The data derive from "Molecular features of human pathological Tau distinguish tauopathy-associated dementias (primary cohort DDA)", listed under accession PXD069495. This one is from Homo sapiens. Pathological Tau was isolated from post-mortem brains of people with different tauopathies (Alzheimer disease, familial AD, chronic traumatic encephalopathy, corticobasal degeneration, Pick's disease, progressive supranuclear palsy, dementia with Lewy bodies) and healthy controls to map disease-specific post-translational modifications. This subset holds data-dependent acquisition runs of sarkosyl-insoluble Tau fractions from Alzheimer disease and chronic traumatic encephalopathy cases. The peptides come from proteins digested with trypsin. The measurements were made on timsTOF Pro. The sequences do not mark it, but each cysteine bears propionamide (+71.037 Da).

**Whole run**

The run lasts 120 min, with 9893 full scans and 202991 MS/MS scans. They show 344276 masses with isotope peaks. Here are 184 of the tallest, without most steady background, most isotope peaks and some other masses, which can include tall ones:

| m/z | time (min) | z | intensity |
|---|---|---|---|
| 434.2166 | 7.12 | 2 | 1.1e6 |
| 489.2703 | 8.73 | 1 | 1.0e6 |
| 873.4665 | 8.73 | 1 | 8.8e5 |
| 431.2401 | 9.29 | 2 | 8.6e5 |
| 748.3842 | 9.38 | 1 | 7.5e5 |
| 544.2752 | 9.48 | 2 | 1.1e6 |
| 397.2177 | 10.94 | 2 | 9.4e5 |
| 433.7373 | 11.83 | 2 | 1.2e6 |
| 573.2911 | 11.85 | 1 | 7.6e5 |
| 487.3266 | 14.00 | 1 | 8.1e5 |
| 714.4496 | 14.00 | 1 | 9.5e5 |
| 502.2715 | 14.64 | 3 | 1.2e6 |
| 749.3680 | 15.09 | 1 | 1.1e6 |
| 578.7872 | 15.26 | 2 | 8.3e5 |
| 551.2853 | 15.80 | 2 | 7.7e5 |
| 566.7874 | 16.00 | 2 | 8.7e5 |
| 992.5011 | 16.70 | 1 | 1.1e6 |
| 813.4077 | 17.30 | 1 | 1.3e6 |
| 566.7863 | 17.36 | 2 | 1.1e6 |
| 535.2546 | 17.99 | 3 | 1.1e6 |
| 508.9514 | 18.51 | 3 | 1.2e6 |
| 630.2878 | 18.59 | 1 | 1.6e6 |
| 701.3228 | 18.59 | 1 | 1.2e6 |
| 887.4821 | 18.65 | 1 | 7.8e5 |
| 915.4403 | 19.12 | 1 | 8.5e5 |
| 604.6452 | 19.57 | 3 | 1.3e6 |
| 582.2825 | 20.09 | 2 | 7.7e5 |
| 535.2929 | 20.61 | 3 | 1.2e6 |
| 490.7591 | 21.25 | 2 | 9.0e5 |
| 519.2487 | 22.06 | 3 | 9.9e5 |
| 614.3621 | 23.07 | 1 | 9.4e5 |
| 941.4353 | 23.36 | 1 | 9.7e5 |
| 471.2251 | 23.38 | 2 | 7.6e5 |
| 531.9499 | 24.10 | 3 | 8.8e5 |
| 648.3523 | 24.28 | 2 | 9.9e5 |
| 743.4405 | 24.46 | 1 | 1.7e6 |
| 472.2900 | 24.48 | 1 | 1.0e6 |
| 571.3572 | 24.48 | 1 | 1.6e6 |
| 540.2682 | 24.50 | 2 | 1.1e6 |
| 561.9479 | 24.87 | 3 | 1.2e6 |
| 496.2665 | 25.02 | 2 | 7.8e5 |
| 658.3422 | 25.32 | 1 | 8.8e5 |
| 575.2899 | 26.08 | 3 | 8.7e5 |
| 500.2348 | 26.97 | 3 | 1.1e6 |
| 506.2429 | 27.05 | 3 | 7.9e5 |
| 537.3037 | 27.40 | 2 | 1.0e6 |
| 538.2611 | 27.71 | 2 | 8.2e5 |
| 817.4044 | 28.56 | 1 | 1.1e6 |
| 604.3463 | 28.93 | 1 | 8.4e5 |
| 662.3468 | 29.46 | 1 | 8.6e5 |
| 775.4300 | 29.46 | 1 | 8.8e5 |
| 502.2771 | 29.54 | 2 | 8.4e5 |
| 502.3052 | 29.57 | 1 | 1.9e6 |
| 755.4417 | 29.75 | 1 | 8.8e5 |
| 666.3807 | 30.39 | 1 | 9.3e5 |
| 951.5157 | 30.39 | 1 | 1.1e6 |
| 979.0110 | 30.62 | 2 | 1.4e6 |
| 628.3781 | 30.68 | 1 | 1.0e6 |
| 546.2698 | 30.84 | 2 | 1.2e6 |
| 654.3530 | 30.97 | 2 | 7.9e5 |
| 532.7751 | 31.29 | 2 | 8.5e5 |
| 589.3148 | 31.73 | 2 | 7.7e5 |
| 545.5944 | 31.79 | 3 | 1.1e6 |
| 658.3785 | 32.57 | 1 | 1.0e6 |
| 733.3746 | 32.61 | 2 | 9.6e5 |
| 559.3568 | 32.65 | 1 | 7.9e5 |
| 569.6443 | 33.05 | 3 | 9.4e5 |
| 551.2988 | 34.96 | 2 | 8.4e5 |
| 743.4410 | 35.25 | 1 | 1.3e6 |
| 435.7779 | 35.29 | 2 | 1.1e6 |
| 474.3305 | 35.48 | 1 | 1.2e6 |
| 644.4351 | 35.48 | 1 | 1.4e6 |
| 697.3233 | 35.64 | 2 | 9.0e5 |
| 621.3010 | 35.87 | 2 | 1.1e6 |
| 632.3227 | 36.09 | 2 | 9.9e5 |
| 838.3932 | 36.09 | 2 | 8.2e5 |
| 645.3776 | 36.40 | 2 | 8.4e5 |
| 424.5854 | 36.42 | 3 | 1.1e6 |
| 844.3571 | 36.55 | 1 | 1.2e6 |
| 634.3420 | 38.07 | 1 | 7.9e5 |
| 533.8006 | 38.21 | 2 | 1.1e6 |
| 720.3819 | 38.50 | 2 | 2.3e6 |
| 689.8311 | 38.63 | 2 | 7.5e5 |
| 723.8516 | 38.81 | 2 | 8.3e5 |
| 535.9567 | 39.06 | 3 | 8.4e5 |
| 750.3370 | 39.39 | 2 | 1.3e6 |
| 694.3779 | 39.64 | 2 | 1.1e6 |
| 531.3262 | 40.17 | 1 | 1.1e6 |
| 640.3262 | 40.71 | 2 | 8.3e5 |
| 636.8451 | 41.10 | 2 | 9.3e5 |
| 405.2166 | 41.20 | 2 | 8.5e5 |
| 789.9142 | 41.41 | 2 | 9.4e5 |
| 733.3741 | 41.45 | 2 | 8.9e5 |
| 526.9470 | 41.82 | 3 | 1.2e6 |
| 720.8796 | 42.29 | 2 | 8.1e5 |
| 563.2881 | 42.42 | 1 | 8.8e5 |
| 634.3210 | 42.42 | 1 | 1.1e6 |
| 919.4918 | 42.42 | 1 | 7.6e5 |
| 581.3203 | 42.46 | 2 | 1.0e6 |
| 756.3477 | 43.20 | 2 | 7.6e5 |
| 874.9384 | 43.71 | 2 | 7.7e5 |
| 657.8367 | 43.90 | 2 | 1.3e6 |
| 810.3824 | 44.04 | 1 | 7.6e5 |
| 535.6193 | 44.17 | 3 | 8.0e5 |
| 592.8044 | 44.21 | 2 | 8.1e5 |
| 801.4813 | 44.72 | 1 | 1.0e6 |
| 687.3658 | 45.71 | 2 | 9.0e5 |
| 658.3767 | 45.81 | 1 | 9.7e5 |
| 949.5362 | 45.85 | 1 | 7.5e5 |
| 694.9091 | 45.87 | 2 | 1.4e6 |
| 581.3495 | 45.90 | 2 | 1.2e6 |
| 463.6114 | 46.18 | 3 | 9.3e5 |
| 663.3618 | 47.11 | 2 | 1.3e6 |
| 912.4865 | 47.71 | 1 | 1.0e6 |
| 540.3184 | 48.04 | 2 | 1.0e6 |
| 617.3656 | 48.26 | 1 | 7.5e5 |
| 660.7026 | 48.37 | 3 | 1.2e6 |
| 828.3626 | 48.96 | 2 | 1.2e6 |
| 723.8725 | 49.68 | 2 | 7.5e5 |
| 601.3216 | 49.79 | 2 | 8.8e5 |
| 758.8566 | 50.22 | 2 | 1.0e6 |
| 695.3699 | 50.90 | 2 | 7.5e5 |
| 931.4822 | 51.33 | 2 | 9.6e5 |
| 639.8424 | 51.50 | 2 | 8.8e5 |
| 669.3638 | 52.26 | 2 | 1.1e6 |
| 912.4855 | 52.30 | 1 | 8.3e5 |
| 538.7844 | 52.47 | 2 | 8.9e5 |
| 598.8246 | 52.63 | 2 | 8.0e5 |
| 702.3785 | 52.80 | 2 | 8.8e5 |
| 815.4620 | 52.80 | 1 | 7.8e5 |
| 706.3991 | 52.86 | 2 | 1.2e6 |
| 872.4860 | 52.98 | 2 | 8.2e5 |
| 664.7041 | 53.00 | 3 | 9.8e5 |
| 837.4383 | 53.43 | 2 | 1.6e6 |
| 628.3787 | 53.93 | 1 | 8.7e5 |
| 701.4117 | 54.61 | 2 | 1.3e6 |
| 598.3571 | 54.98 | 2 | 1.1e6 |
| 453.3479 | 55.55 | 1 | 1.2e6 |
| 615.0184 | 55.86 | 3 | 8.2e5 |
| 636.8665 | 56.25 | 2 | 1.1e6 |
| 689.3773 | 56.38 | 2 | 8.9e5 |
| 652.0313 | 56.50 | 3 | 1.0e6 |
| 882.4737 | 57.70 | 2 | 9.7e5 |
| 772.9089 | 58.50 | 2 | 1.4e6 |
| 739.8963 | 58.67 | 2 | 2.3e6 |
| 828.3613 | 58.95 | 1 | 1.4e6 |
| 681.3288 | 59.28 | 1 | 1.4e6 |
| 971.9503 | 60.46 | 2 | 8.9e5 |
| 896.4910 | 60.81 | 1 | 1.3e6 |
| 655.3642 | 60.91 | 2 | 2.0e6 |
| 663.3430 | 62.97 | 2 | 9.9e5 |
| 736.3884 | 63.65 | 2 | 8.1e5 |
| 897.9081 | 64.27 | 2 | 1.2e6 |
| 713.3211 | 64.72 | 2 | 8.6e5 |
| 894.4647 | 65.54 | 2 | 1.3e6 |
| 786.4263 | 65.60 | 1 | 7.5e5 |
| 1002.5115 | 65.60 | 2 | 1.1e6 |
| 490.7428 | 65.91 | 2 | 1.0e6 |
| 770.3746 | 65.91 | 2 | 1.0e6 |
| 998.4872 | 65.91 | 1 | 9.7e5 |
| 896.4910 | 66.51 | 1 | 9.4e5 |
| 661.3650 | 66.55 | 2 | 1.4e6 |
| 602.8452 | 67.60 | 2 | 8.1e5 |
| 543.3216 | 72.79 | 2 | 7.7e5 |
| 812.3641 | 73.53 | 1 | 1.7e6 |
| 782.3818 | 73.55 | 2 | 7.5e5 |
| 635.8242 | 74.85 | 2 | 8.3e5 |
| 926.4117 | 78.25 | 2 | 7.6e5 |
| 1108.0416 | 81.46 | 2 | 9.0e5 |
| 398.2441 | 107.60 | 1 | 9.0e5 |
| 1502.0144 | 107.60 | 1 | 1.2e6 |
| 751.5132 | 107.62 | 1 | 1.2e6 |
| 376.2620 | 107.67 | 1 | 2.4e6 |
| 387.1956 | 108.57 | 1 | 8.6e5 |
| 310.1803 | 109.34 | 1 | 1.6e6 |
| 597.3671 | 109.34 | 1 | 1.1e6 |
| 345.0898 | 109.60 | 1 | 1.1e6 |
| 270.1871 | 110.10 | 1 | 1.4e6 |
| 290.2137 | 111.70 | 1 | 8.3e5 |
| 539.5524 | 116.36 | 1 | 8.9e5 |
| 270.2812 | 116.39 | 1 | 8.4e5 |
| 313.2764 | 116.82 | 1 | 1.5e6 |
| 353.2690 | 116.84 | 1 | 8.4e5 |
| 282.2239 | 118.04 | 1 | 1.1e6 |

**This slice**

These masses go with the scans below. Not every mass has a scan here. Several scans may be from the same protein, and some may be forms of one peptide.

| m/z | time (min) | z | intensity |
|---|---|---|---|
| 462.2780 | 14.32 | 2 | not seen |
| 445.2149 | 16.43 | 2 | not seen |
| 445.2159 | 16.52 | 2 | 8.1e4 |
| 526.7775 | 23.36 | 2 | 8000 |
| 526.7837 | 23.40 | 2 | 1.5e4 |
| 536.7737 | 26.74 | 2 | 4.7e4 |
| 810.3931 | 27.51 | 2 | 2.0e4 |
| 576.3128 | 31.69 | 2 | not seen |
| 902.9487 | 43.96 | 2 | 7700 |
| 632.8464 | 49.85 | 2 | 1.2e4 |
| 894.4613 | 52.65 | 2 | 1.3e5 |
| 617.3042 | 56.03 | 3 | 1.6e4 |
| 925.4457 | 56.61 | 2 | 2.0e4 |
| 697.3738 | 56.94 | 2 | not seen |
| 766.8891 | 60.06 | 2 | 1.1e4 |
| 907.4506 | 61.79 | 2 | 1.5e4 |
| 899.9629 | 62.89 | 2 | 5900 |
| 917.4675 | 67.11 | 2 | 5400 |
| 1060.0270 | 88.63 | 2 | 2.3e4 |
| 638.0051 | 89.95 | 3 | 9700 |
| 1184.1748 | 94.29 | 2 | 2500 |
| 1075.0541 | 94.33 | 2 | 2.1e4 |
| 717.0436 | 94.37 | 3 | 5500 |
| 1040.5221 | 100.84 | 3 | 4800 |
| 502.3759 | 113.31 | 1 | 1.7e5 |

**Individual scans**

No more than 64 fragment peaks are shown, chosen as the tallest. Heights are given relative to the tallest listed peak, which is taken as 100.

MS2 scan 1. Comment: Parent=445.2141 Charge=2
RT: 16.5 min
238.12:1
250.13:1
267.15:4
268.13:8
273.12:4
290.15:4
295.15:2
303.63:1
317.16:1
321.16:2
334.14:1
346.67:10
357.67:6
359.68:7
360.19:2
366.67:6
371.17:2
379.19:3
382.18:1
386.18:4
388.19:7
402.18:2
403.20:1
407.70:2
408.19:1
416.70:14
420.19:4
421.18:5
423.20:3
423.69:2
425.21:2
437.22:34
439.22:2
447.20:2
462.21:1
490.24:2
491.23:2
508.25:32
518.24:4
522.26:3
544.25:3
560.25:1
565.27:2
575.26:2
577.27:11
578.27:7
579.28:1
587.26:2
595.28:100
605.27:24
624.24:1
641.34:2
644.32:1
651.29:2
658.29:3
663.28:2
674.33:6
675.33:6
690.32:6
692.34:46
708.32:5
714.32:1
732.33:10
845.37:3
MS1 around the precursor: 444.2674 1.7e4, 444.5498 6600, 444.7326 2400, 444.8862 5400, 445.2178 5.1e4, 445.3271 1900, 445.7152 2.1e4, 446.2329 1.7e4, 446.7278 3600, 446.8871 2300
ID: GGT[Dehydrated]PSAFDR 90%
Ion assignments:
595.28 → y5
692.34 → y6
437.22 → y3
508.25 → y4
416.70 → y8²⁺
577.27 → y5-H2O
346.67 → y6²⁺
268.13 → internal T[Dehydrated]PS
388.19 → y7²⁺
674.33 → y6-H2O
273.12 → y2-NH3
290.15 → y2
420.19 → y3-NH3
379.19 → y7-H2O²⁺
407.70 → y8-H2O²⁺
490.24 → y4-H2O
491.23 → y4-NH3
238.12 → internal GT[Dehydrated]P
334.14 → internal AFD
408.19 → y8-NH3²⁺

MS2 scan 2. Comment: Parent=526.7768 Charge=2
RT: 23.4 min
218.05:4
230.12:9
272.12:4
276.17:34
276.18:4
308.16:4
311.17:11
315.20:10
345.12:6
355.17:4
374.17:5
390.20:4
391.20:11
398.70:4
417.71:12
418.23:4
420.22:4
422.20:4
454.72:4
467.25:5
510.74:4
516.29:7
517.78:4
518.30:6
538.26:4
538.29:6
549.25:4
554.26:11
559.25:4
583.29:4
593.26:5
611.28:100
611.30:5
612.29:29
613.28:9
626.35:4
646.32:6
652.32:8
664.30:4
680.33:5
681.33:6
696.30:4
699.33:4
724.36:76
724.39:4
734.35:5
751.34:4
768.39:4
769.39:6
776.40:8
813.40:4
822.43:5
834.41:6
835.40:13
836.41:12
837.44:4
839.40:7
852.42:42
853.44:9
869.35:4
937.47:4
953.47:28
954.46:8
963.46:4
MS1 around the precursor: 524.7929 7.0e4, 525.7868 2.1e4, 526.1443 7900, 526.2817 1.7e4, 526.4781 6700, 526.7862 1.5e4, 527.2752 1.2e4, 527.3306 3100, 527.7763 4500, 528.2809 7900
ID: VTQLGYDTR 99%
Ion assignments:
611.28 → y5
724.36 → y6
852.42 → y7
276.17 → y2
953.47 → y8
835.40 → y7-NH3
417.71 → y7-H2O²⁺
311.17 → b3-H2O
391.20 → y3
554.26 → y4
230.12 → internal TQ
834.41 → y7-H2O
593.26 → y5-H2O
374.17 → y3-NH3

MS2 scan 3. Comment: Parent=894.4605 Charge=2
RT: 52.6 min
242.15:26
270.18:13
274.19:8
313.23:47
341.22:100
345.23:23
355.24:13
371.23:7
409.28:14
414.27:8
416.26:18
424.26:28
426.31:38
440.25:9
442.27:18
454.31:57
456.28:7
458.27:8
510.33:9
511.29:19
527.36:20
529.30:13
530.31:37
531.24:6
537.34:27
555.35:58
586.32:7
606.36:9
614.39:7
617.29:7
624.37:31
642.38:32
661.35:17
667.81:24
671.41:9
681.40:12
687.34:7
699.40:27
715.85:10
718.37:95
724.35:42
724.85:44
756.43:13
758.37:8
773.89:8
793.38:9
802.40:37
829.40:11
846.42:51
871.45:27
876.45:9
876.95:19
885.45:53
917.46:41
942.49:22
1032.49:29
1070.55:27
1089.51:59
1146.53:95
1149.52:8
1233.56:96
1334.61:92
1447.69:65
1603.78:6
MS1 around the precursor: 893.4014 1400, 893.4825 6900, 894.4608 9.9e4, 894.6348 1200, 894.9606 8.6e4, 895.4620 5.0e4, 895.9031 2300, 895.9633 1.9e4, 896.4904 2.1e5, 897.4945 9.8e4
ID: AIGVLTSGGDAQGMNAAVR 99%
Ion assignments:
341.22 → b4
1233.56 → y13
1146.53 → y12
718.37 → y7
1334.61 → y14
1447.69 → y15
1089.51 → y11
555.35 → b6
454.31 → b5
885.45 → prec-H2O²⁺
846.42 → y8
313.23 → a4
724.85 → y15²⁺+i
724.35 → y15²⁺
917.46 → y9
426.31 → a5
802.40 → y17²⁺
530.31 → y5
642.38 → b7
624.37 → b7-H2O
1032.49 → y10
871.45 → b10
1070.55 → b12
537.34 → b6-H2O
699.40 → b8
242.15 → b3
667.81 → y14²⁺
345.23 → y3
942.49 → b11
527.36 → a6
416.26 → y4
661.35 → y6
756.43 → b9
270.18 → internal IGV
681.40 → b8-H2O
829.40 → y8-NH3
715.85 → y15-NH3²⁺
793.38 → y17-H2O²⁺
671.41 → a8
773.89 → y16²⁺
274.19 → y2
617.29 → y13²⁺
371.23 → internal GVLT
614.39 → a7
1603.78 → y17

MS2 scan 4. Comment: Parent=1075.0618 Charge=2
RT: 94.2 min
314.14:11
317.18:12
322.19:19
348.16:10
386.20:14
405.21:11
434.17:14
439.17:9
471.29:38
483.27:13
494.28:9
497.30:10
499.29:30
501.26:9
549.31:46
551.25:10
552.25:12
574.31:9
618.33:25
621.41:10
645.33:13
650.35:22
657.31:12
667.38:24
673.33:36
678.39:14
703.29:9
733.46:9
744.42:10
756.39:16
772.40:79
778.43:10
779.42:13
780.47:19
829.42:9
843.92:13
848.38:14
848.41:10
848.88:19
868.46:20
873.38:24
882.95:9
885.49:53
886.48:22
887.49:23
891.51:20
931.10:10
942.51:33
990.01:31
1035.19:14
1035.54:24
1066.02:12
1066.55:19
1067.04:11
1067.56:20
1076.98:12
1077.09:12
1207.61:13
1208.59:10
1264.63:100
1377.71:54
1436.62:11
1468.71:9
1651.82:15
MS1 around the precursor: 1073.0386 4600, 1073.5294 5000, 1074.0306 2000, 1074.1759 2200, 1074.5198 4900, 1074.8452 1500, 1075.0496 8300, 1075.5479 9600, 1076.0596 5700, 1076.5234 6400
ID: GITNLCVIGGDGSLTGANLFR 50% or GITNLCVIGGDGSLTGANIFR 50%
Ion assignments, taking the likeliest candidate:
1264.63 → y13
772.40 → b7
1377.71 → y14
885.49 → b8
549.31 → y4
471.29 → a5
673.33 → b6
942.51 → b9
990.01 → y19²⁺
499.29 → b5
891.51 → y8
868.46 → b8-NH3
322.19 → y2
386.20 → b4
1207.61 → y12
778.43 → y7

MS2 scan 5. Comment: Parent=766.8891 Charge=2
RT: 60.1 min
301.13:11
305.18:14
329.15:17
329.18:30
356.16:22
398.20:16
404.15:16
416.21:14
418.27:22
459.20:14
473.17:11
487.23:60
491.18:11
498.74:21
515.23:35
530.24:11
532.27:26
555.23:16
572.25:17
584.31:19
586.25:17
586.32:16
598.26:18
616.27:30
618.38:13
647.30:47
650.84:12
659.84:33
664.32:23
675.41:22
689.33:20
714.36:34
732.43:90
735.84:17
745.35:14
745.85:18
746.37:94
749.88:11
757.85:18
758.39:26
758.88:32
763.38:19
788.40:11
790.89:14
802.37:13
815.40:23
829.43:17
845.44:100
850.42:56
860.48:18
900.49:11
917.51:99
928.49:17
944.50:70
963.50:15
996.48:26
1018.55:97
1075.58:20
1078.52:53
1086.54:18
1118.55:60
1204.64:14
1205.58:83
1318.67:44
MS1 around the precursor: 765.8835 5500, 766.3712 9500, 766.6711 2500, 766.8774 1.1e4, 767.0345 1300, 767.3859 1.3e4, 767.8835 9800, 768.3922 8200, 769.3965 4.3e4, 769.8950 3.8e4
ID: DVGGWTGQGGSILGTK 99%
Ion assignments:
917.51 → y10
1018.55 → y11
732.43 → y8
487.23 → a5
1318.67 → y14
515.23 → b5
659.84 → y14²⁺
616.27 → b6
418.27 → y4
675.41 → y7
860.48 → y9
598.26 → b6-H2O
329.15 → b4
305.18 → y3
1204.64 → y12
618.38 → y6
650.84 → y14-H2O²⁺
900.49 → y10-NH3
301.13 → internal GGW

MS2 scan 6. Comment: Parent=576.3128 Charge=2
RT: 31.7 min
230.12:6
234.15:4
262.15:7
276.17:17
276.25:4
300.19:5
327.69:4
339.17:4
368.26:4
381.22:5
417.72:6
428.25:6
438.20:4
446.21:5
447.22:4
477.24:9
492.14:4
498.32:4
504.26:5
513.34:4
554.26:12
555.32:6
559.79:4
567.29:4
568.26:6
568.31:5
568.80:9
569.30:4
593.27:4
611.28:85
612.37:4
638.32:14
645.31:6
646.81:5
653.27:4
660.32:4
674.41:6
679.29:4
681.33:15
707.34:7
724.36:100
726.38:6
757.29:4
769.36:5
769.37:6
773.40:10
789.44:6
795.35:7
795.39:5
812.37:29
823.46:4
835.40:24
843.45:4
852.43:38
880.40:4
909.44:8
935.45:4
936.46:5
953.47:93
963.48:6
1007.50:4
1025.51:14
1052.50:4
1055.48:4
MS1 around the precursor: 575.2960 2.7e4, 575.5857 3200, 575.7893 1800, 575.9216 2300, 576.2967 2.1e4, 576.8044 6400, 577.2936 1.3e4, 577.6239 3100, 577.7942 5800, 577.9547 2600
Compared with scan 2, the neutral mass is about 99.07 Da heavier. Recurring here: scan 2's y2, y4, y5, y6, y7 and y8.
ID: VVTQLGYDTR 99%
Ion assignments:
724.36 → y6
953.47 → y8
611.28 → y5
852.43 → y7
835.40 → y7-NH3
276.17 → y2
554.26 → y4
477.24 → y8²⁺
707.34 → y6-NH3
428.25 → b4
417.72 → y7-H2O²⁺
300.19 → b3
935.45 → y8-H2O
593.27 → y5-H2O

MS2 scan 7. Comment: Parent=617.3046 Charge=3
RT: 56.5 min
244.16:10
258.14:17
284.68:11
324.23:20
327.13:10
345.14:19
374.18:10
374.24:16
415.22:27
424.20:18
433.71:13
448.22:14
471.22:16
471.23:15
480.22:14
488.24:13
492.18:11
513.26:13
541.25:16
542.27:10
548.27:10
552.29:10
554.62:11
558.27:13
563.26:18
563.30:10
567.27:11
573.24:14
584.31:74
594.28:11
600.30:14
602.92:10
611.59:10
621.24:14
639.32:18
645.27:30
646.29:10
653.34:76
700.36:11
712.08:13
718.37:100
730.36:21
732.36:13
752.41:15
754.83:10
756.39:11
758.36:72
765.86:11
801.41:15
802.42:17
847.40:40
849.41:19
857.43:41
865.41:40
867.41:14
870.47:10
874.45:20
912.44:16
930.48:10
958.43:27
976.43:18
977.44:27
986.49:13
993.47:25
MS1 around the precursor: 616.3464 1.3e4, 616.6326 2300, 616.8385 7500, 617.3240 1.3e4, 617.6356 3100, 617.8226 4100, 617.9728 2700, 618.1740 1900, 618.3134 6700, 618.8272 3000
ID: LPLMECVQM[Oxidation]TQDVQK 99%
Ion assignments:
718.37 → y6
584.31 → b5
758.36 → b6
857.43 → b7
847.40 → y7-H2O
865.41 → y7
645.27 → internal PLMEC
993.47 → y8
324.23 → b3
424.20 → y7-H2O²⁺
258.14 → y2-NH3
374.24 → y3
471.22 → internal QDVQ
801.41 → y7-CH4SO
471.23 → internal PLME
600.30 → y5-NH3
488.24 → y8-H2O²⁺
700.36 → y6-H2O
492.18 → internal M[Oxidation]TQD
374.18 → internal LME
754.83 → y12-H2O²⁺

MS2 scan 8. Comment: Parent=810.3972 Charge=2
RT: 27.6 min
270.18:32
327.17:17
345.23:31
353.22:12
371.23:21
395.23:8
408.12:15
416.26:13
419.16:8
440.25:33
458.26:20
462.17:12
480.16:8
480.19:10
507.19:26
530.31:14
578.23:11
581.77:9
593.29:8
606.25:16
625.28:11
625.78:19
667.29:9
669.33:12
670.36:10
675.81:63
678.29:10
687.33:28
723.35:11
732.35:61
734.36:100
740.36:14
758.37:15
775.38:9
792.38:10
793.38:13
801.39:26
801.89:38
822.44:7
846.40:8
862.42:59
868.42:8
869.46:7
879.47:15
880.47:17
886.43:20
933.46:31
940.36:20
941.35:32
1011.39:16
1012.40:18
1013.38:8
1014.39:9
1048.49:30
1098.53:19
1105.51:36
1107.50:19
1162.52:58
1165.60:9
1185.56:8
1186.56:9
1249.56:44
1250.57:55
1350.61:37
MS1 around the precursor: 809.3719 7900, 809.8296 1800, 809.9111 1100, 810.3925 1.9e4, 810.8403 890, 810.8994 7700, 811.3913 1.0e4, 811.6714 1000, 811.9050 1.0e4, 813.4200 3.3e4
Against scan 3, this peptide measures about 168.13 Da lighter. The peaks in common include that scan's y3, y4 and y5.
ID: GVLTSGGDAQGM[Oxidation]NAAVR 99%
Ion assignments:
734.36 → y7
675.81 → y14²⁺
732.35 → y15²⁺
862.42 → y8
1162.52 → y12
1250.57 → y13+i
1249.56 → y13
801.89 → prec-NH3²⁺
1350.61 → y14
1105.51 → y11
440.25 → b5-H2O
270.18 → b3
345.23 → y3
933.46 → y9
1048.49 → y10
687.33 → b8
801.39 → prec-H2O²⁺
371.23 → b4
458.26 → b5
886.43 → b10
1098.53 → y12-CH4SO
758.37 → b9
530.31 → y5
740.36 → b9-H2O
416.26 → y4
353.22 → b4-H2O
669.33 → b8-H2O
723.35 → y15-H2O²⁺
625.28 → y13²⁺
670.36 → y7-CH4SO
581.77 → y12²⁺
667.29 → y14-NH3²⁺
1186.56 → y13-CH4SO+i
593.29 → y13-CH4SO²⁺
868.42 → b10-H2O
1185.56 → y13-CH4SO
869.46 → y9-CH4SO

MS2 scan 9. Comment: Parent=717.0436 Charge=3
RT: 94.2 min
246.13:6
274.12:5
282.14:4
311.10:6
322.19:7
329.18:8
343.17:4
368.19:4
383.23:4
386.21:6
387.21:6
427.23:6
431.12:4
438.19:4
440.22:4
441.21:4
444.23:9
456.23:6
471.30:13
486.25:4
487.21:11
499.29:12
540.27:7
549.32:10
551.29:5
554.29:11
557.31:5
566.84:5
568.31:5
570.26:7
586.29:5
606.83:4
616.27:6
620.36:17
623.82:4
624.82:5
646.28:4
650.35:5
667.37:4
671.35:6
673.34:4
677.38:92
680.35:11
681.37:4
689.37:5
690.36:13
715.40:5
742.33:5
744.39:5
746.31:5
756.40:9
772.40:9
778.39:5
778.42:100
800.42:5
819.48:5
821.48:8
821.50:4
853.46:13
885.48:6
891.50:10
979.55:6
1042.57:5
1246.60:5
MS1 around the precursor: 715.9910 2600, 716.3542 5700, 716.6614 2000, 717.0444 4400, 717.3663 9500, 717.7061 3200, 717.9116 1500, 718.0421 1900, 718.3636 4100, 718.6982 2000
ID: GITNLCVIGGDGSLTGANLFR 50% or GITNLCVIGGDGSLTGANIFR 50%
Ion assignments, taking the likeliest candidate:
778.42 → y7
677.38 → y6
620.36 → y5
471.30 → a5
499.29 → b5
680.35 → y14-H2O²⁺
891.50 → y8
549.32 → y4
772.40 → b7
444.23 → internal CVIG
329.18 → internal ITN
322.19 → y2
885.48 → b8
246.13 → internal CV-CO
386.21 → b4
387.21 → internal LCV
1246.60 → y13-H2O
274.12 → internal CV
689.37 → y14²⁺
623.82 → y13-H2O²⁺
368.19 → b4-H2O
673.34 → b6

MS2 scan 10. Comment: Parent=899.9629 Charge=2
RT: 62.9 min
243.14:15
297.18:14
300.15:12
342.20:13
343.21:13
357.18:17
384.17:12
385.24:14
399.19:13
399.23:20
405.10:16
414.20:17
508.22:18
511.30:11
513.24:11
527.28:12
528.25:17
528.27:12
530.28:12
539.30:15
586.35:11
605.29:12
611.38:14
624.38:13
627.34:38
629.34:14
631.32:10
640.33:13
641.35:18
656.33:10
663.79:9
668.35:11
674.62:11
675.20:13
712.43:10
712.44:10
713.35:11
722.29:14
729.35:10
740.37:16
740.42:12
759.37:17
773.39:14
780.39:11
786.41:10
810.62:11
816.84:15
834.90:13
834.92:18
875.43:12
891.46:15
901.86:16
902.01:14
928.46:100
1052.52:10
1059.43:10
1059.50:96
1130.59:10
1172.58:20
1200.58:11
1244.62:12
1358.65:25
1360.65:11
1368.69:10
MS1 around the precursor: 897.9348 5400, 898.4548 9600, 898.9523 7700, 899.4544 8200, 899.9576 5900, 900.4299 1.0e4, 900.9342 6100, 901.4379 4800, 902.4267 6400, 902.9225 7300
ID: IEVVDAIMTTAQSHQR 90%
Ion assignments:
928.46 → y8
1059.50 → y9
627.34 → b6
1358.65 → y12
399.23 → internal VDAI
1172.58 → y10
740.37 → b14-NH3²⁺
243.14 → b2
891.46 → prec-NH3²⁺
342.20 → b3
834.90 → y15-NH3²⁺
300.15 → internal DAI
740.42 → b7
527.28 → y4
729.35 → y13²⁺

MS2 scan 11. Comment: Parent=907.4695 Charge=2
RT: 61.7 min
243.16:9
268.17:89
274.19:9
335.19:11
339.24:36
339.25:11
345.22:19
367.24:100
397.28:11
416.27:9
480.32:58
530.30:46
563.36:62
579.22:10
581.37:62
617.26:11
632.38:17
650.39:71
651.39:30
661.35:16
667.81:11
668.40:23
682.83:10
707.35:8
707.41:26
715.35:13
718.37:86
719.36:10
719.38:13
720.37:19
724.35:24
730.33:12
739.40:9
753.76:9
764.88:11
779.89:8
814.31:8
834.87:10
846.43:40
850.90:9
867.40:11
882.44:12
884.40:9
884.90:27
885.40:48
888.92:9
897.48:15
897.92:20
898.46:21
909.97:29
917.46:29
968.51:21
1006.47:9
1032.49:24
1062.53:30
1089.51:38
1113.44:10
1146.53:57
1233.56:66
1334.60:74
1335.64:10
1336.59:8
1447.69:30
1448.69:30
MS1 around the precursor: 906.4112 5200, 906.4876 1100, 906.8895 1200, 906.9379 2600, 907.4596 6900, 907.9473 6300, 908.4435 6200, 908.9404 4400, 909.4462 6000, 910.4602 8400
Against scan 3, the neutral mass is about 26.02 Da heavier. Shared peaks include scan 3's y10, y11, y12, y13, y14, y14²⁺, y15 and y15²⁺. Moved by the same mass: scan 3's b3 to 268.17, b4 to 367.24, b5 to 480.32, b6 to 581.37, b7 to 668.40.
ID: [Delta:H(2)C(2)]-AIGVLTSGGDAQGMNAAVR 90%
Ion assignments:
367.24 → b4
268.17 → b3
718.37 → y7
1334.60 → y14
650.39 → b7-H2O
1233.56 → y13
563.36 → b6-H2O
581.37 → b6
480.32 → b5
1146.53 → y12
530.30 → y5
846.43 → y8
1089.51 → y11
339.24 → a4
1448.69 → y15+i
1447.69 → y15
917.46 → y9
707.41 → b8-H2O
724.35 → y15²⁺
1032.49 → y10
668.40 → b7
898.46 → prec-H2O²⁺
968.51 → b11
345.22 → y3
661.35 → y6
897.48 → b10
715.35 → y15-H2O²⁺
764.88 → y16-H2O²⁺
667.81 → y14²⁺
416.27 → y4
274.19 → y2

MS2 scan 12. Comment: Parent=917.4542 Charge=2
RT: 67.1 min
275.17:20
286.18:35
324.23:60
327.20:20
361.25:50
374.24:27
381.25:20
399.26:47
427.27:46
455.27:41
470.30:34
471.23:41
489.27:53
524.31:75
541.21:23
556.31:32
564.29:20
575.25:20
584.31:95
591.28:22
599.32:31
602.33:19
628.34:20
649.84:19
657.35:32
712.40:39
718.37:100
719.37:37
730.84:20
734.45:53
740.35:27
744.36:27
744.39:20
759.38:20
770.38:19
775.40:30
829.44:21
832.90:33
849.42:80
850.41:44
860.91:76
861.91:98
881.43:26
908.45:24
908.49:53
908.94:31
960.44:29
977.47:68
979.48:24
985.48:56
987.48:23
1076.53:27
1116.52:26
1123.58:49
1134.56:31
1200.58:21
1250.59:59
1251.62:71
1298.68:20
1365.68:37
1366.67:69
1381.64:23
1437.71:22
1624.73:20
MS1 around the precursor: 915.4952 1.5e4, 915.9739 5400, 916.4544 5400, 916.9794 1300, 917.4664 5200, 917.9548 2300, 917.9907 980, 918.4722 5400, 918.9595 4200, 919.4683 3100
Relative to scan 7, this peptide measures about 16.00 Da lighter. The peaks in common include scan 7's b3, b5, y3 and y6. Shifted by that mass: scan 7's y7 to 849.42, y8 to 977.47.
ID: LPLMECVQMTQDVQK 99%
Ion assignments:
718.37 → y6
584.31 → b5
849.42 → y7
860.91 → y14²⁺
977.47 → y8
324.23 → b3
1250.59 → y10
985.48 → b8
489.27 → y4
427.27 → a4
455.27 → b4
471.23 → internal PLME
556.31 → a5
599.32 → y5-H2O
908.94 → prec-NH3²⁺
960.44 → y8-NH3
740.35 → b6-H2O
1076.53 → y9
374.24 → y3
1116.52 → b9
908.45 → prec-H2O²⁺
275.17 → y2

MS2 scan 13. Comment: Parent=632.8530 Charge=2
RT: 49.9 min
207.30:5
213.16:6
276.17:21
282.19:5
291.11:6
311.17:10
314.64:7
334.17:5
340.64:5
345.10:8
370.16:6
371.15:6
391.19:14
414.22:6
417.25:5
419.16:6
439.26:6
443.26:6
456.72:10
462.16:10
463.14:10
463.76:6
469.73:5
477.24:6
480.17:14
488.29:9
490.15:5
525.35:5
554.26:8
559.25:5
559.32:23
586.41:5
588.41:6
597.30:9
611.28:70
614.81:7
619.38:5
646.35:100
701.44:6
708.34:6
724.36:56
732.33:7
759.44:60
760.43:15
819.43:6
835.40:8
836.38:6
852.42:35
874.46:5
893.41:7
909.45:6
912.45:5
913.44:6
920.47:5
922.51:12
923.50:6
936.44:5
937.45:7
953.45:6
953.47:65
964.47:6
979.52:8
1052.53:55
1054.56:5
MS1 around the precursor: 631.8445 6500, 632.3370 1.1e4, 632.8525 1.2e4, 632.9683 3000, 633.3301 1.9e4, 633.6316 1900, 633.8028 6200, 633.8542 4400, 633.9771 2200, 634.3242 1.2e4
Relative to scan 6, this peptide measures about 113.08 Da heavier. The peaks in common include scan 6's y2, y4, y5, y6, y7, y8 and y8²⁺.
ID: LVVTQLGYDTR 99%
Ion assignments:
611.28 → y5
953.47 → y8
724.36 → y6
1052.53 → y9
852.42 → y7
276.17 → y2
391.19 → y3
554.26 → y4
835.40 → y7-NH3
477.24 → y8²⁺
213.16 → b2
936.44 → y8-NH3
334.17 → internal LGY

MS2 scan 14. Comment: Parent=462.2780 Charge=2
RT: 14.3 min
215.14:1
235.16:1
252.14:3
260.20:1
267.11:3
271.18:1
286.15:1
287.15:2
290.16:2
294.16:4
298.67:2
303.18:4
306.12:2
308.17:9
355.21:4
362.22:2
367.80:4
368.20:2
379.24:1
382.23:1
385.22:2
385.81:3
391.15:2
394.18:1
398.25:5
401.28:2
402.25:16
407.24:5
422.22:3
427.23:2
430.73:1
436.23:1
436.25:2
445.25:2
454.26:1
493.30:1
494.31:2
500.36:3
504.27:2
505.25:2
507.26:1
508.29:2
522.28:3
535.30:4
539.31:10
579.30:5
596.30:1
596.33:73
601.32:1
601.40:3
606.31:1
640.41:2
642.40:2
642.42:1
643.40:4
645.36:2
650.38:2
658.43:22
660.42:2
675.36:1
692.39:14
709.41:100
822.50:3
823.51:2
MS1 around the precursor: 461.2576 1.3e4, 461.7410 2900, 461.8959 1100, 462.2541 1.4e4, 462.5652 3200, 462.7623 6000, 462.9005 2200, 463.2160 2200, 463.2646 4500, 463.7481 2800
ID: TILGHVQR 99%
Ion assignments:
709.41 → y6
596.33 → y5
402.25 → y3
692.39 → y6-NH3
539.31 → y4
308.17 → internal LGH
579.30 → y5-NH3
407.24 → internal LGHV
303.18 → y2
355.21 → y6²⁺
294.16 → internal GHV
522.28 → y4-NH3
422.22 → internal GHVQ
822.50 → y7
298.67 → y5²⁺
385.22 → y3-NH3
290.16 → y5-NH3²⁺
215.14 → b2
286.15 → y2-NH3

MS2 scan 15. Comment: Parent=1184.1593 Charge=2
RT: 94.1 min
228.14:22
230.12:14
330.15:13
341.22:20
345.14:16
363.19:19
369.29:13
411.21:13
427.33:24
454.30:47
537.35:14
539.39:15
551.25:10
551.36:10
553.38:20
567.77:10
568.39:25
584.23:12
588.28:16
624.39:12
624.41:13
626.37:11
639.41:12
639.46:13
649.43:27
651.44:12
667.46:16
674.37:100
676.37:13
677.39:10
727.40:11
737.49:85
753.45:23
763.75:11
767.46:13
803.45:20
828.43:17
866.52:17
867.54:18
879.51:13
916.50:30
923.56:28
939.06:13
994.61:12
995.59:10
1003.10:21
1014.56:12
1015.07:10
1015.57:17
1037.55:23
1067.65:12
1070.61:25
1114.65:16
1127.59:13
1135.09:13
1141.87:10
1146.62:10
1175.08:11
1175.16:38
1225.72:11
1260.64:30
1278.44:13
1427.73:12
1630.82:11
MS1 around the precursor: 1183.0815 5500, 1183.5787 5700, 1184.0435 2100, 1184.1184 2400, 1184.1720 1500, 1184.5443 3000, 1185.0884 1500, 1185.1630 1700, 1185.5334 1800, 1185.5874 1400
ID: LNIIIVAEGAIDTQNKPITSEK 99%
Ion assignments:
674.37 → y6
737.49 → b7
454.30 → b4
1175.16 → prec-H2O²⁺
916.50 → y8
1260.64 → y11
923.56 → b9
649.43 → b6-NH3
1070.61 → y20²⁺
341.22 → b3
363.19 → y3
866.52 → b8
345.14 → internal DTQ
1127.59 → y10-H2O
994.61 → b10
1427.73 → y13-NH3
1630.82 → y15

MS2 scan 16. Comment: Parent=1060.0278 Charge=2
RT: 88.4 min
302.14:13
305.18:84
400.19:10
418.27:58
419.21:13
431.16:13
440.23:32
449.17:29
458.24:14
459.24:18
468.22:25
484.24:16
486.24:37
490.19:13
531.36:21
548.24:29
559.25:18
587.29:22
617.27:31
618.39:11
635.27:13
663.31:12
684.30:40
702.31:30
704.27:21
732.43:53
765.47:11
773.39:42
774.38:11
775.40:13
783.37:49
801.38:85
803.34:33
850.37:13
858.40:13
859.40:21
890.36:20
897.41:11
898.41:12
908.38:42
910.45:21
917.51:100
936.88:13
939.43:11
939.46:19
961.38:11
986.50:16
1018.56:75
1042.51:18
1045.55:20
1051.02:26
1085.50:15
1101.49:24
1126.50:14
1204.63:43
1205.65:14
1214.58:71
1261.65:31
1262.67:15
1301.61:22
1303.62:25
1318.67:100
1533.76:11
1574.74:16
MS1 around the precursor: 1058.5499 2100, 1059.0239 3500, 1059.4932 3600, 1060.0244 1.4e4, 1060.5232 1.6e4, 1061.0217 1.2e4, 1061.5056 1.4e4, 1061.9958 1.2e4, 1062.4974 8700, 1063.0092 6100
Compared with scan 5, the neutral mass is about 586.28 Da heavier. Recurring here: that scan's y3, y4, y6, y8, y10, y11, y12 and y14. Shifted by that mass: scan 5's b5 to 1101.49 (b10 here).
ID: EIGWTDVGGWTGQGGSILGTK 99%
Ion assignments:
1318.67 → y14
917.51 → y10
801.38 → b7
305.18 → y3
1018.56 → y11
418.27 → y4
732.43 → y8
783.37 → b7-H2O
1204.63 → y12
773.39 → a7
684.30 → b6-H2O
486.24 → b4
1261.65 → y13
702.31 → b6
1051.02 → prec-H2O²⁺
468.22 → b4-H2O
1101.49 → b10
587.29 → b5
910.45 → y18²⁺
531.36 → y5
986.50 → y20-H2O²⁺
458.24 → a4
858.40 → b8
898.41 → b9-H2O+i
897.41 → b9-H2O
618.39 → y6

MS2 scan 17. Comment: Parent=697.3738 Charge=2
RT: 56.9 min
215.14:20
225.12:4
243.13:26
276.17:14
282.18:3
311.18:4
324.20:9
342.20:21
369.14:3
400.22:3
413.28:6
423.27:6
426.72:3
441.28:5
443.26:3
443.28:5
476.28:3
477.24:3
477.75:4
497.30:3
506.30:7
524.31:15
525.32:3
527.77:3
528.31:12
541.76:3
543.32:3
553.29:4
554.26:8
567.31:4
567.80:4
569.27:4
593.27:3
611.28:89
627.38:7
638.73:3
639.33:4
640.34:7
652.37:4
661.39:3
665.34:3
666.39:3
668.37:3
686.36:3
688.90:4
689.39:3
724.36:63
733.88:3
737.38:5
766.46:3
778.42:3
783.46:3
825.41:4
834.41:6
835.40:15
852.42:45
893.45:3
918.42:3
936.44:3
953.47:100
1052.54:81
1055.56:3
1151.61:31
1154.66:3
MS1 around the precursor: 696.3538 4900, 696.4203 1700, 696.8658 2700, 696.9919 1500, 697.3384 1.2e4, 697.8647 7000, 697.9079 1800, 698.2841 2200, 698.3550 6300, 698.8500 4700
Compared with scan 13, the neutral mass is about 129.04 Da heavier. Recurring here: that scan's y2, y4, y5, y6, y7, y8, y8²⁺ and y9. Moved by the same mass: that scan's b2 to 342.20 (b3 here).
ID: ELVVTQLGYDTR 99%
Ion assignments:
953.47 → y8
611.28 → y5
1052.54 → y9
724.36 → y6
852.42 → y7
1151.61 → y10
243.13 → b2
342.20 → b3
215.14 → a2
835.40 → y7-NH3
524.31 → b5-H2O
276.17 → y2
324.20 → b3-H2O
554.26 → y4
423.27 → b4-H2O
413.28 → a4
834.41 → y7-H2O
441.28 → b4
652.37 → b6-H2O
225.12 → b2-H2O
477.75 → y8²⁺+i
936.44 → y8-NH3
477.24 → y8²⁺
426.72 → y7²⁺
593.27 → y5-H2O
400.22 → internal TQLG
783.46 → b7

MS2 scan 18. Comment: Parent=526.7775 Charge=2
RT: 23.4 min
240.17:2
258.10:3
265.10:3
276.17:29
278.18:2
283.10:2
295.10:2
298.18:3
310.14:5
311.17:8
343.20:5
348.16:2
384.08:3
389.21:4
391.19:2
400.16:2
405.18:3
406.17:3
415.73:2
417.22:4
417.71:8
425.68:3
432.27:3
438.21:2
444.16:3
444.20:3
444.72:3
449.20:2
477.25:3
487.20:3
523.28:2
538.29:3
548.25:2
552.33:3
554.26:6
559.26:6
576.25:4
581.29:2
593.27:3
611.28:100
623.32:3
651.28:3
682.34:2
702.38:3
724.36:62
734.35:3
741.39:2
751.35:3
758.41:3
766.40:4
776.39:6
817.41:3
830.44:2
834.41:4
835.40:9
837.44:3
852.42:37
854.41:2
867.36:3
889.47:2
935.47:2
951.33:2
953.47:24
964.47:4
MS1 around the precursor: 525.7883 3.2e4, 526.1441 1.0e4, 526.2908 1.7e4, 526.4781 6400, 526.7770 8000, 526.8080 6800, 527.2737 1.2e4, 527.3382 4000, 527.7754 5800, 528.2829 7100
Same precursor as scan 2 and at about the same time. Recurring here: that scan's y2, y4, y5, y6, y7 and y8.
ID: VTQLGYDTR 99%
Ion assignments:
611.28 → y5
724.36 → y6
852.42 → y7
276.17 → y2
953.47 → y8
835.40 → y7-NH3
417.71 → y7-H2O²⁺
311.17 → b3-H2O
554.26 → y4
343.20 → internal TQL
834.41 → y7-H2O
477.25 → y8²⁺
593.27 → y5-H2O
449.20 → internal LGYD
935.47 → y8-H2O

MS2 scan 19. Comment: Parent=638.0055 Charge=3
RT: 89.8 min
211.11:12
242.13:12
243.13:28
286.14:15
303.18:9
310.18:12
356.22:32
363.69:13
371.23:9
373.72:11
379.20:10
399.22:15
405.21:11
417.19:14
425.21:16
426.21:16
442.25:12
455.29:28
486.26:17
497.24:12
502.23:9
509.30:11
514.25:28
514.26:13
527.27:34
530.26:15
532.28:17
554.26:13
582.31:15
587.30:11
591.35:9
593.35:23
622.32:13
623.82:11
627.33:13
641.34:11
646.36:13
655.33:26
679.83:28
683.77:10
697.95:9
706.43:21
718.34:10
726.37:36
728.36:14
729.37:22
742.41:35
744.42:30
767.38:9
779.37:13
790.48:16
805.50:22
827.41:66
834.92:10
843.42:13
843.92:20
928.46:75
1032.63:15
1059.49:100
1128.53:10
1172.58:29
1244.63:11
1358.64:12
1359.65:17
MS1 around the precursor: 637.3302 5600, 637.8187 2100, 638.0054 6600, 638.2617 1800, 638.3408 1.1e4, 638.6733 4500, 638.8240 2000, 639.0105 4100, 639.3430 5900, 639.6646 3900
Compared with scan 10, the neutral mass is about 113.08 Da heavier. Shared peaks include that scan's y4, y8, y9, y10 and y12. Shifted by that mass: scan 10's b2 to 356.22 (b3 here), b3 to 455.29 (b4 here).
ID: IIEVVDAIMTTAQSHQR 99%
Ion assignments:
1059.49 → y9
928.46 → y8
827.41 → y7
726.37 → y6
527.27 → y4
356.22 → b3
1172.58 → y10
679.83 → y12²⁺
243.13 → internal IE
455.29 → b4
655.33 → y5
729.37 → y13²⁺
843.92 → y15²⁺+i
1359.65 → y12+i
530.26 → y9²⁺
399.22 → internal VDAI
286.14 → internal VDA
843.42 → y15²⁺
622.32 → y11²⁺
363.69 → y6²⁺
1358.64 → y12
405.21 → y7-H2O²⁺
834.92 → y15-NH3²⁺
303.18 → y2

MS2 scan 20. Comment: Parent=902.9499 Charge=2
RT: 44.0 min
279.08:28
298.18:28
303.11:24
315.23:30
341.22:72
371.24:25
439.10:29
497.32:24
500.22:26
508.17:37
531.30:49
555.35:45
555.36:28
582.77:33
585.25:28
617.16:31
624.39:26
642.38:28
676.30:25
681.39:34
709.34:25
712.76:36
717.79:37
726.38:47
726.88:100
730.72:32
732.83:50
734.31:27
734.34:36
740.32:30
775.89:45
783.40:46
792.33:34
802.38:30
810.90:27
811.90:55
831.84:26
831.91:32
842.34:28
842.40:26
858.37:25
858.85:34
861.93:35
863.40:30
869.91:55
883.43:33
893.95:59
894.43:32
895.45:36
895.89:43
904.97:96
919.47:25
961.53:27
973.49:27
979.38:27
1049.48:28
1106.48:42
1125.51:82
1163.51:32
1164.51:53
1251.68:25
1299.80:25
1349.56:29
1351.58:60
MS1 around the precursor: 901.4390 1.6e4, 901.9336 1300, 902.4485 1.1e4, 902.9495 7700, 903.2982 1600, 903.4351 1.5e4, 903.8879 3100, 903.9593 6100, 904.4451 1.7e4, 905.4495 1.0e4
Against scan 3, this peptide measures about 16.98 Da heavier. Recurring here: that scan's b4, b6 and b7. Moved by the same mass: that scan's y8 to 863.40, y10 to 1049.48, y11 to 1106.48, y12 to 1163.51, y14 to 1351.58.
ID: AIGVLTSGGDAQGM[Oxidation]N[Deamidated]AAVR 75% or AIGVLTSGGDAQ[Deamidated]GM[Oxidation]NAAVR 15%
Ion assignments, taking the likeliest candidate:
341.22 → b4
1351.58 → y14
893.95 → prec-H2O²⁺
732.83 → y15²⁺
531.30 → y5
555.35 → b6
1106.48 → y11
681.39 → b8-H2O
1163.51 → y12
894.43 → prec-NH3²⁺
802.38 → y17-NH3²⁺
863.40 → y8
642.38 → b7
1049.48 → y10
810.90 → y17²⁺
676.30 → y14²⁺

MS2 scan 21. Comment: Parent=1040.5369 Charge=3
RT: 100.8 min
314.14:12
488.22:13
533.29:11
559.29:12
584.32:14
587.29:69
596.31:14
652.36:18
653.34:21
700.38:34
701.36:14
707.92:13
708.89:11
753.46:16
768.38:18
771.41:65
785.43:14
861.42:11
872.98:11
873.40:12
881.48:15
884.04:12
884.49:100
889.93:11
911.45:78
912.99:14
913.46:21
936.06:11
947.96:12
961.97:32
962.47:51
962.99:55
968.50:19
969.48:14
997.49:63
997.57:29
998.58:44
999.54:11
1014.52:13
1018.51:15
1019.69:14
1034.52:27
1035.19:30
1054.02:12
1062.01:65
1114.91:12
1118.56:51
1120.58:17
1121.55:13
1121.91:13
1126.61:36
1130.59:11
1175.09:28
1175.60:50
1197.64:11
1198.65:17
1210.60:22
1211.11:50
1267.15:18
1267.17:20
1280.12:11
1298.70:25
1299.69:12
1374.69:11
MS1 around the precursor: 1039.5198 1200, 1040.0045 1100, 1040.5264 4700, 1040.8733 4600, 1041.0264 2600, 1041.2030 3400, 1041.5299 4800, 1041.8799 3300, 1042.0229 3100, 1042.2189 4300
ID: MGVEAVIALLEATPDTPACVVSLN[Deamidated]GNHAVR 85%
Ion assignments:
884.49 → b9
911.45 → y17²⁺
587.29 → b6
771.41 → b8
1062.01 → y20²⁺
997.49 → y19²⁺
962.47 → y18²⁺+i
1118.56 → y21²⁺
1175.60 → y22²⁺+i
1126.61 → b11
700.38 → b7
961.97 → y18²⁺
997.57 → b10
1175.09 → y22²⁺
1034.52 → prec-H2O³⁺
1298.70 → b13
1210.60 → y23²⁺
653.34 → y6
1267.17 → y24²⁺
968.50 → y9
768.38 → y7
1198.65 → b12+i
881.48 → y8
488.22 → b5
314.14 → internal TPD
559.29 → a6
1197.64 → b12

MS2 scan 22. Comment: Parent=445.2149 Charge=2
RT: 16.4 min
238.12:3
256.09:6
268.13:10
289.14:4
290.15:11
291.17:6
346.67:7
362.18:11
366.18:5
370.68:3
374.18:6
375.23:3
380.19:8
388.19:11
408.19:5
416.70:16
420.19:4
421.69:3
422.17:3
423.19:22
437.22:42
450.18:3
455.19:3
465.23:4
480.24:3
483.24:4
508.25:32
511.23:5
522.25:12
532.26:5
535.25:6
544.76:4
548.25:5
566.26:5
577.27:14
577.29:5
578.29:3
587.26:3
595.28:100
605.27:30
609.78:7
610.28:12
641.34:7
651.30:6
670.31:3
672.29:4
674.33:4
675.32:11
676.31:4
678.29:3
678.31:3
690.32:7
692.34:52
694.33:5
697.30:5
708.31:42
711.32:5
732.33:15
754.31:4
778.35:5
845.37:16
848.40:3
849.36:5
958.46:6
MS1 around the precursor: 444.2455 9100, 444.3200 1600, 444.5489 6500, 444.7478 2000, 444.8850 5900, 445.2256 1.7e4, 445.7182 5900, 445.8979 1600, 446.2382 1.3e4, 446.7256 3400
ID: not identified

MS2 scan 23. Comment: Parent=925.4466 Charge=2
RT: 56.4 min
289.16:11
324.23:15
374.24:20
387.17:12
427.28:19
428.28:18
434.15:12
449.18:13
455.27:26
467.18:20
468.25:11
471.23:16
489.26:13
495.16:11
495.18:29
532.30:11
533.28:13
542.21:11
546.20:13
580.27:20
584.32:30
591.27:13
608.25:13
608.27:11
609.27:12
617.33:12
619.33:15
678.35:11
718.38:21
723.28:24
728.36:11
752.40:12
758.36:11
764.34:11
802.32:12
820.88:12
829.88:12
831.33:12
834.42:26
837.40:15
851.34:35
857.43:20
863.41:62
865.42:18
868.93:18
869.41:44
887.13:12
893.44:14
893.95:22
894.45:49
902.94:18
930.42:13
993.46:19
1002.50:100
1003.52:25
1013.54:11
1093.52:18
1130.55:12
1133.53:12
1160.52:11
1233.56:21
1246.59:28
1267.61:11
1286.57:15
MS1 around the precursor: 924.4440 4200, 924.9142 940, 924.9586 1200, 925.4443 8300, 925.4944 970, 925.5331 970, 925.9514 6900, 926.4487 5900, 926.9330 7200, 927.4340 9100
Same neutral mass as scan 7, in a different charge state and at about the same time. Recurring here: scan 7's b3, b5, b6, b7, y3, y6, y7 and y8.
ID: LPLMECVQM[Oxidation]TQDVQK 99%
Ion assignments:
584.32 → b5
455.27 → b4
718.38 → y6
1233.56 → b10
857.43 → b7
374.24 → y3
993.46 → y8
427.28 → a4
865.42 → y7
324.23 → b3
489.26 → y4
617.33 → y5
758.36 → b6

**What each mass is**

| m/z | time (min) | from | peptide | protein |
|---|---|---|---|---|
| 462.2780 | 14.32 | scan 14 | TILGHVQR | PFKP |
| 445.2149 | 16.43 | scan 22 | unknown | - |
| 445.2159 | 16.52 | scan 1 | GGT[Dehydrated]PSAFDR | PFKP (or a close relative) |
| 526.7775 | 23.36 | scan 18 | VTQLGYDTR | PFKP |
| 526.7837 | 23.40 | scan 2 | VTQLGYDTR | PFKP |
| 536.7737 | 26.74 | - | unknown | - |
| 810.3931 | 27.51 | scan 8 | GVLTSGGDAQGM[Oxidation]NAAVR | PFKP (or a close relative) |
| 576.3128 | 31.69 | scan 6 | VVTQLGYDTR | PFKP |
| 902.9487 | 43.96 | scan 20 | AIGVLTSGGDAQGM[Oxidation]N[Deamidated]AAVR (site uncertain) | PFKP (or a close relative) |
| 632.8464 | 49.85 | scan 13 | LVVTQLGYDTR | PFKP |
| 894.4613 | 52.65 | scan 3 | AIGVLTSGGDAQGMNAAVR | PFKP (or a close relative) |
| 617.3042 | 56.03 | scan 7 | LPLMECVQM[Oxidation]TQDVQK | PFKP |
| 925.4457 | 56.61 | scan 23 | LPLMECVQM[Oxidation]TQDVQK | PFKP |
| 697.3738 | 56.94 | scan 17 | ELVVTQLGYDTR | PFKP |
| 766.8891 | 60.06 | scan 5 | DVGGWTGQGGSILGTK | PFKP |
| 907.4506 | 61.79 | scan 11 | [Delta:H(2)C(2)]-AIGVLTSGGDAQGMNAAVR | PFKP (or a close relative) |
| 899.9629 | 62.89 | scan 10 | IEVVDAIMTTAQSHQR | PFKP |
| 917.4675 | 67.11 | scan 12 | LPLMECVQMTQDVQK | PFKP |
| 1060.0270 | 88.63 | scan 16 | EIGWTDVGGWTGQGGSILGTK | PFKP |
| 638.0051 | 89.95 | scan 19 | IIEVVDAIMTTAQSHQR | PFKP |
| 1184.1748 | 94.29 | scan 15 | LNIIIVAEGAIDTQNKPITSEK | PFKP |
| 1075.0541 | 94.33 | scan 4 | GITNLCVIGGDGSLTGANLFR (I or L uncertain) | PFKP (or a close relative) |
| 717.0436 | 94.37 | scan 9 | GITNLCVIGGDGSLTGANLFR (I or L uncertain) | PFKP (or a close relative) |
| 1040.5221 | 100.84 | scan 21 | MGVEAVIALLEATPDTPACVVSLN[Deamidated]GNHAVR | PFKP |
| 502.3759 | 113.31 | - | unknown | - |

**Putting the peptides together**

- Scans 1, 2, 3, 4, 5, 6, 7, 8, 9, 10, 11, 12, 13, 14, 15, 16, 17, 18, 19, 20, 21 and 23: 16 peptides of ATP-dependent 6-phosphofructokinase, platelet type (PFKP, Q01813). These scans cover residues 26-44, 118-138, 194-210, 266-287, 290-301, 303-319, 325-369 and 460-480 of its 784 residues. 4 of the peptides could also come from a close relative.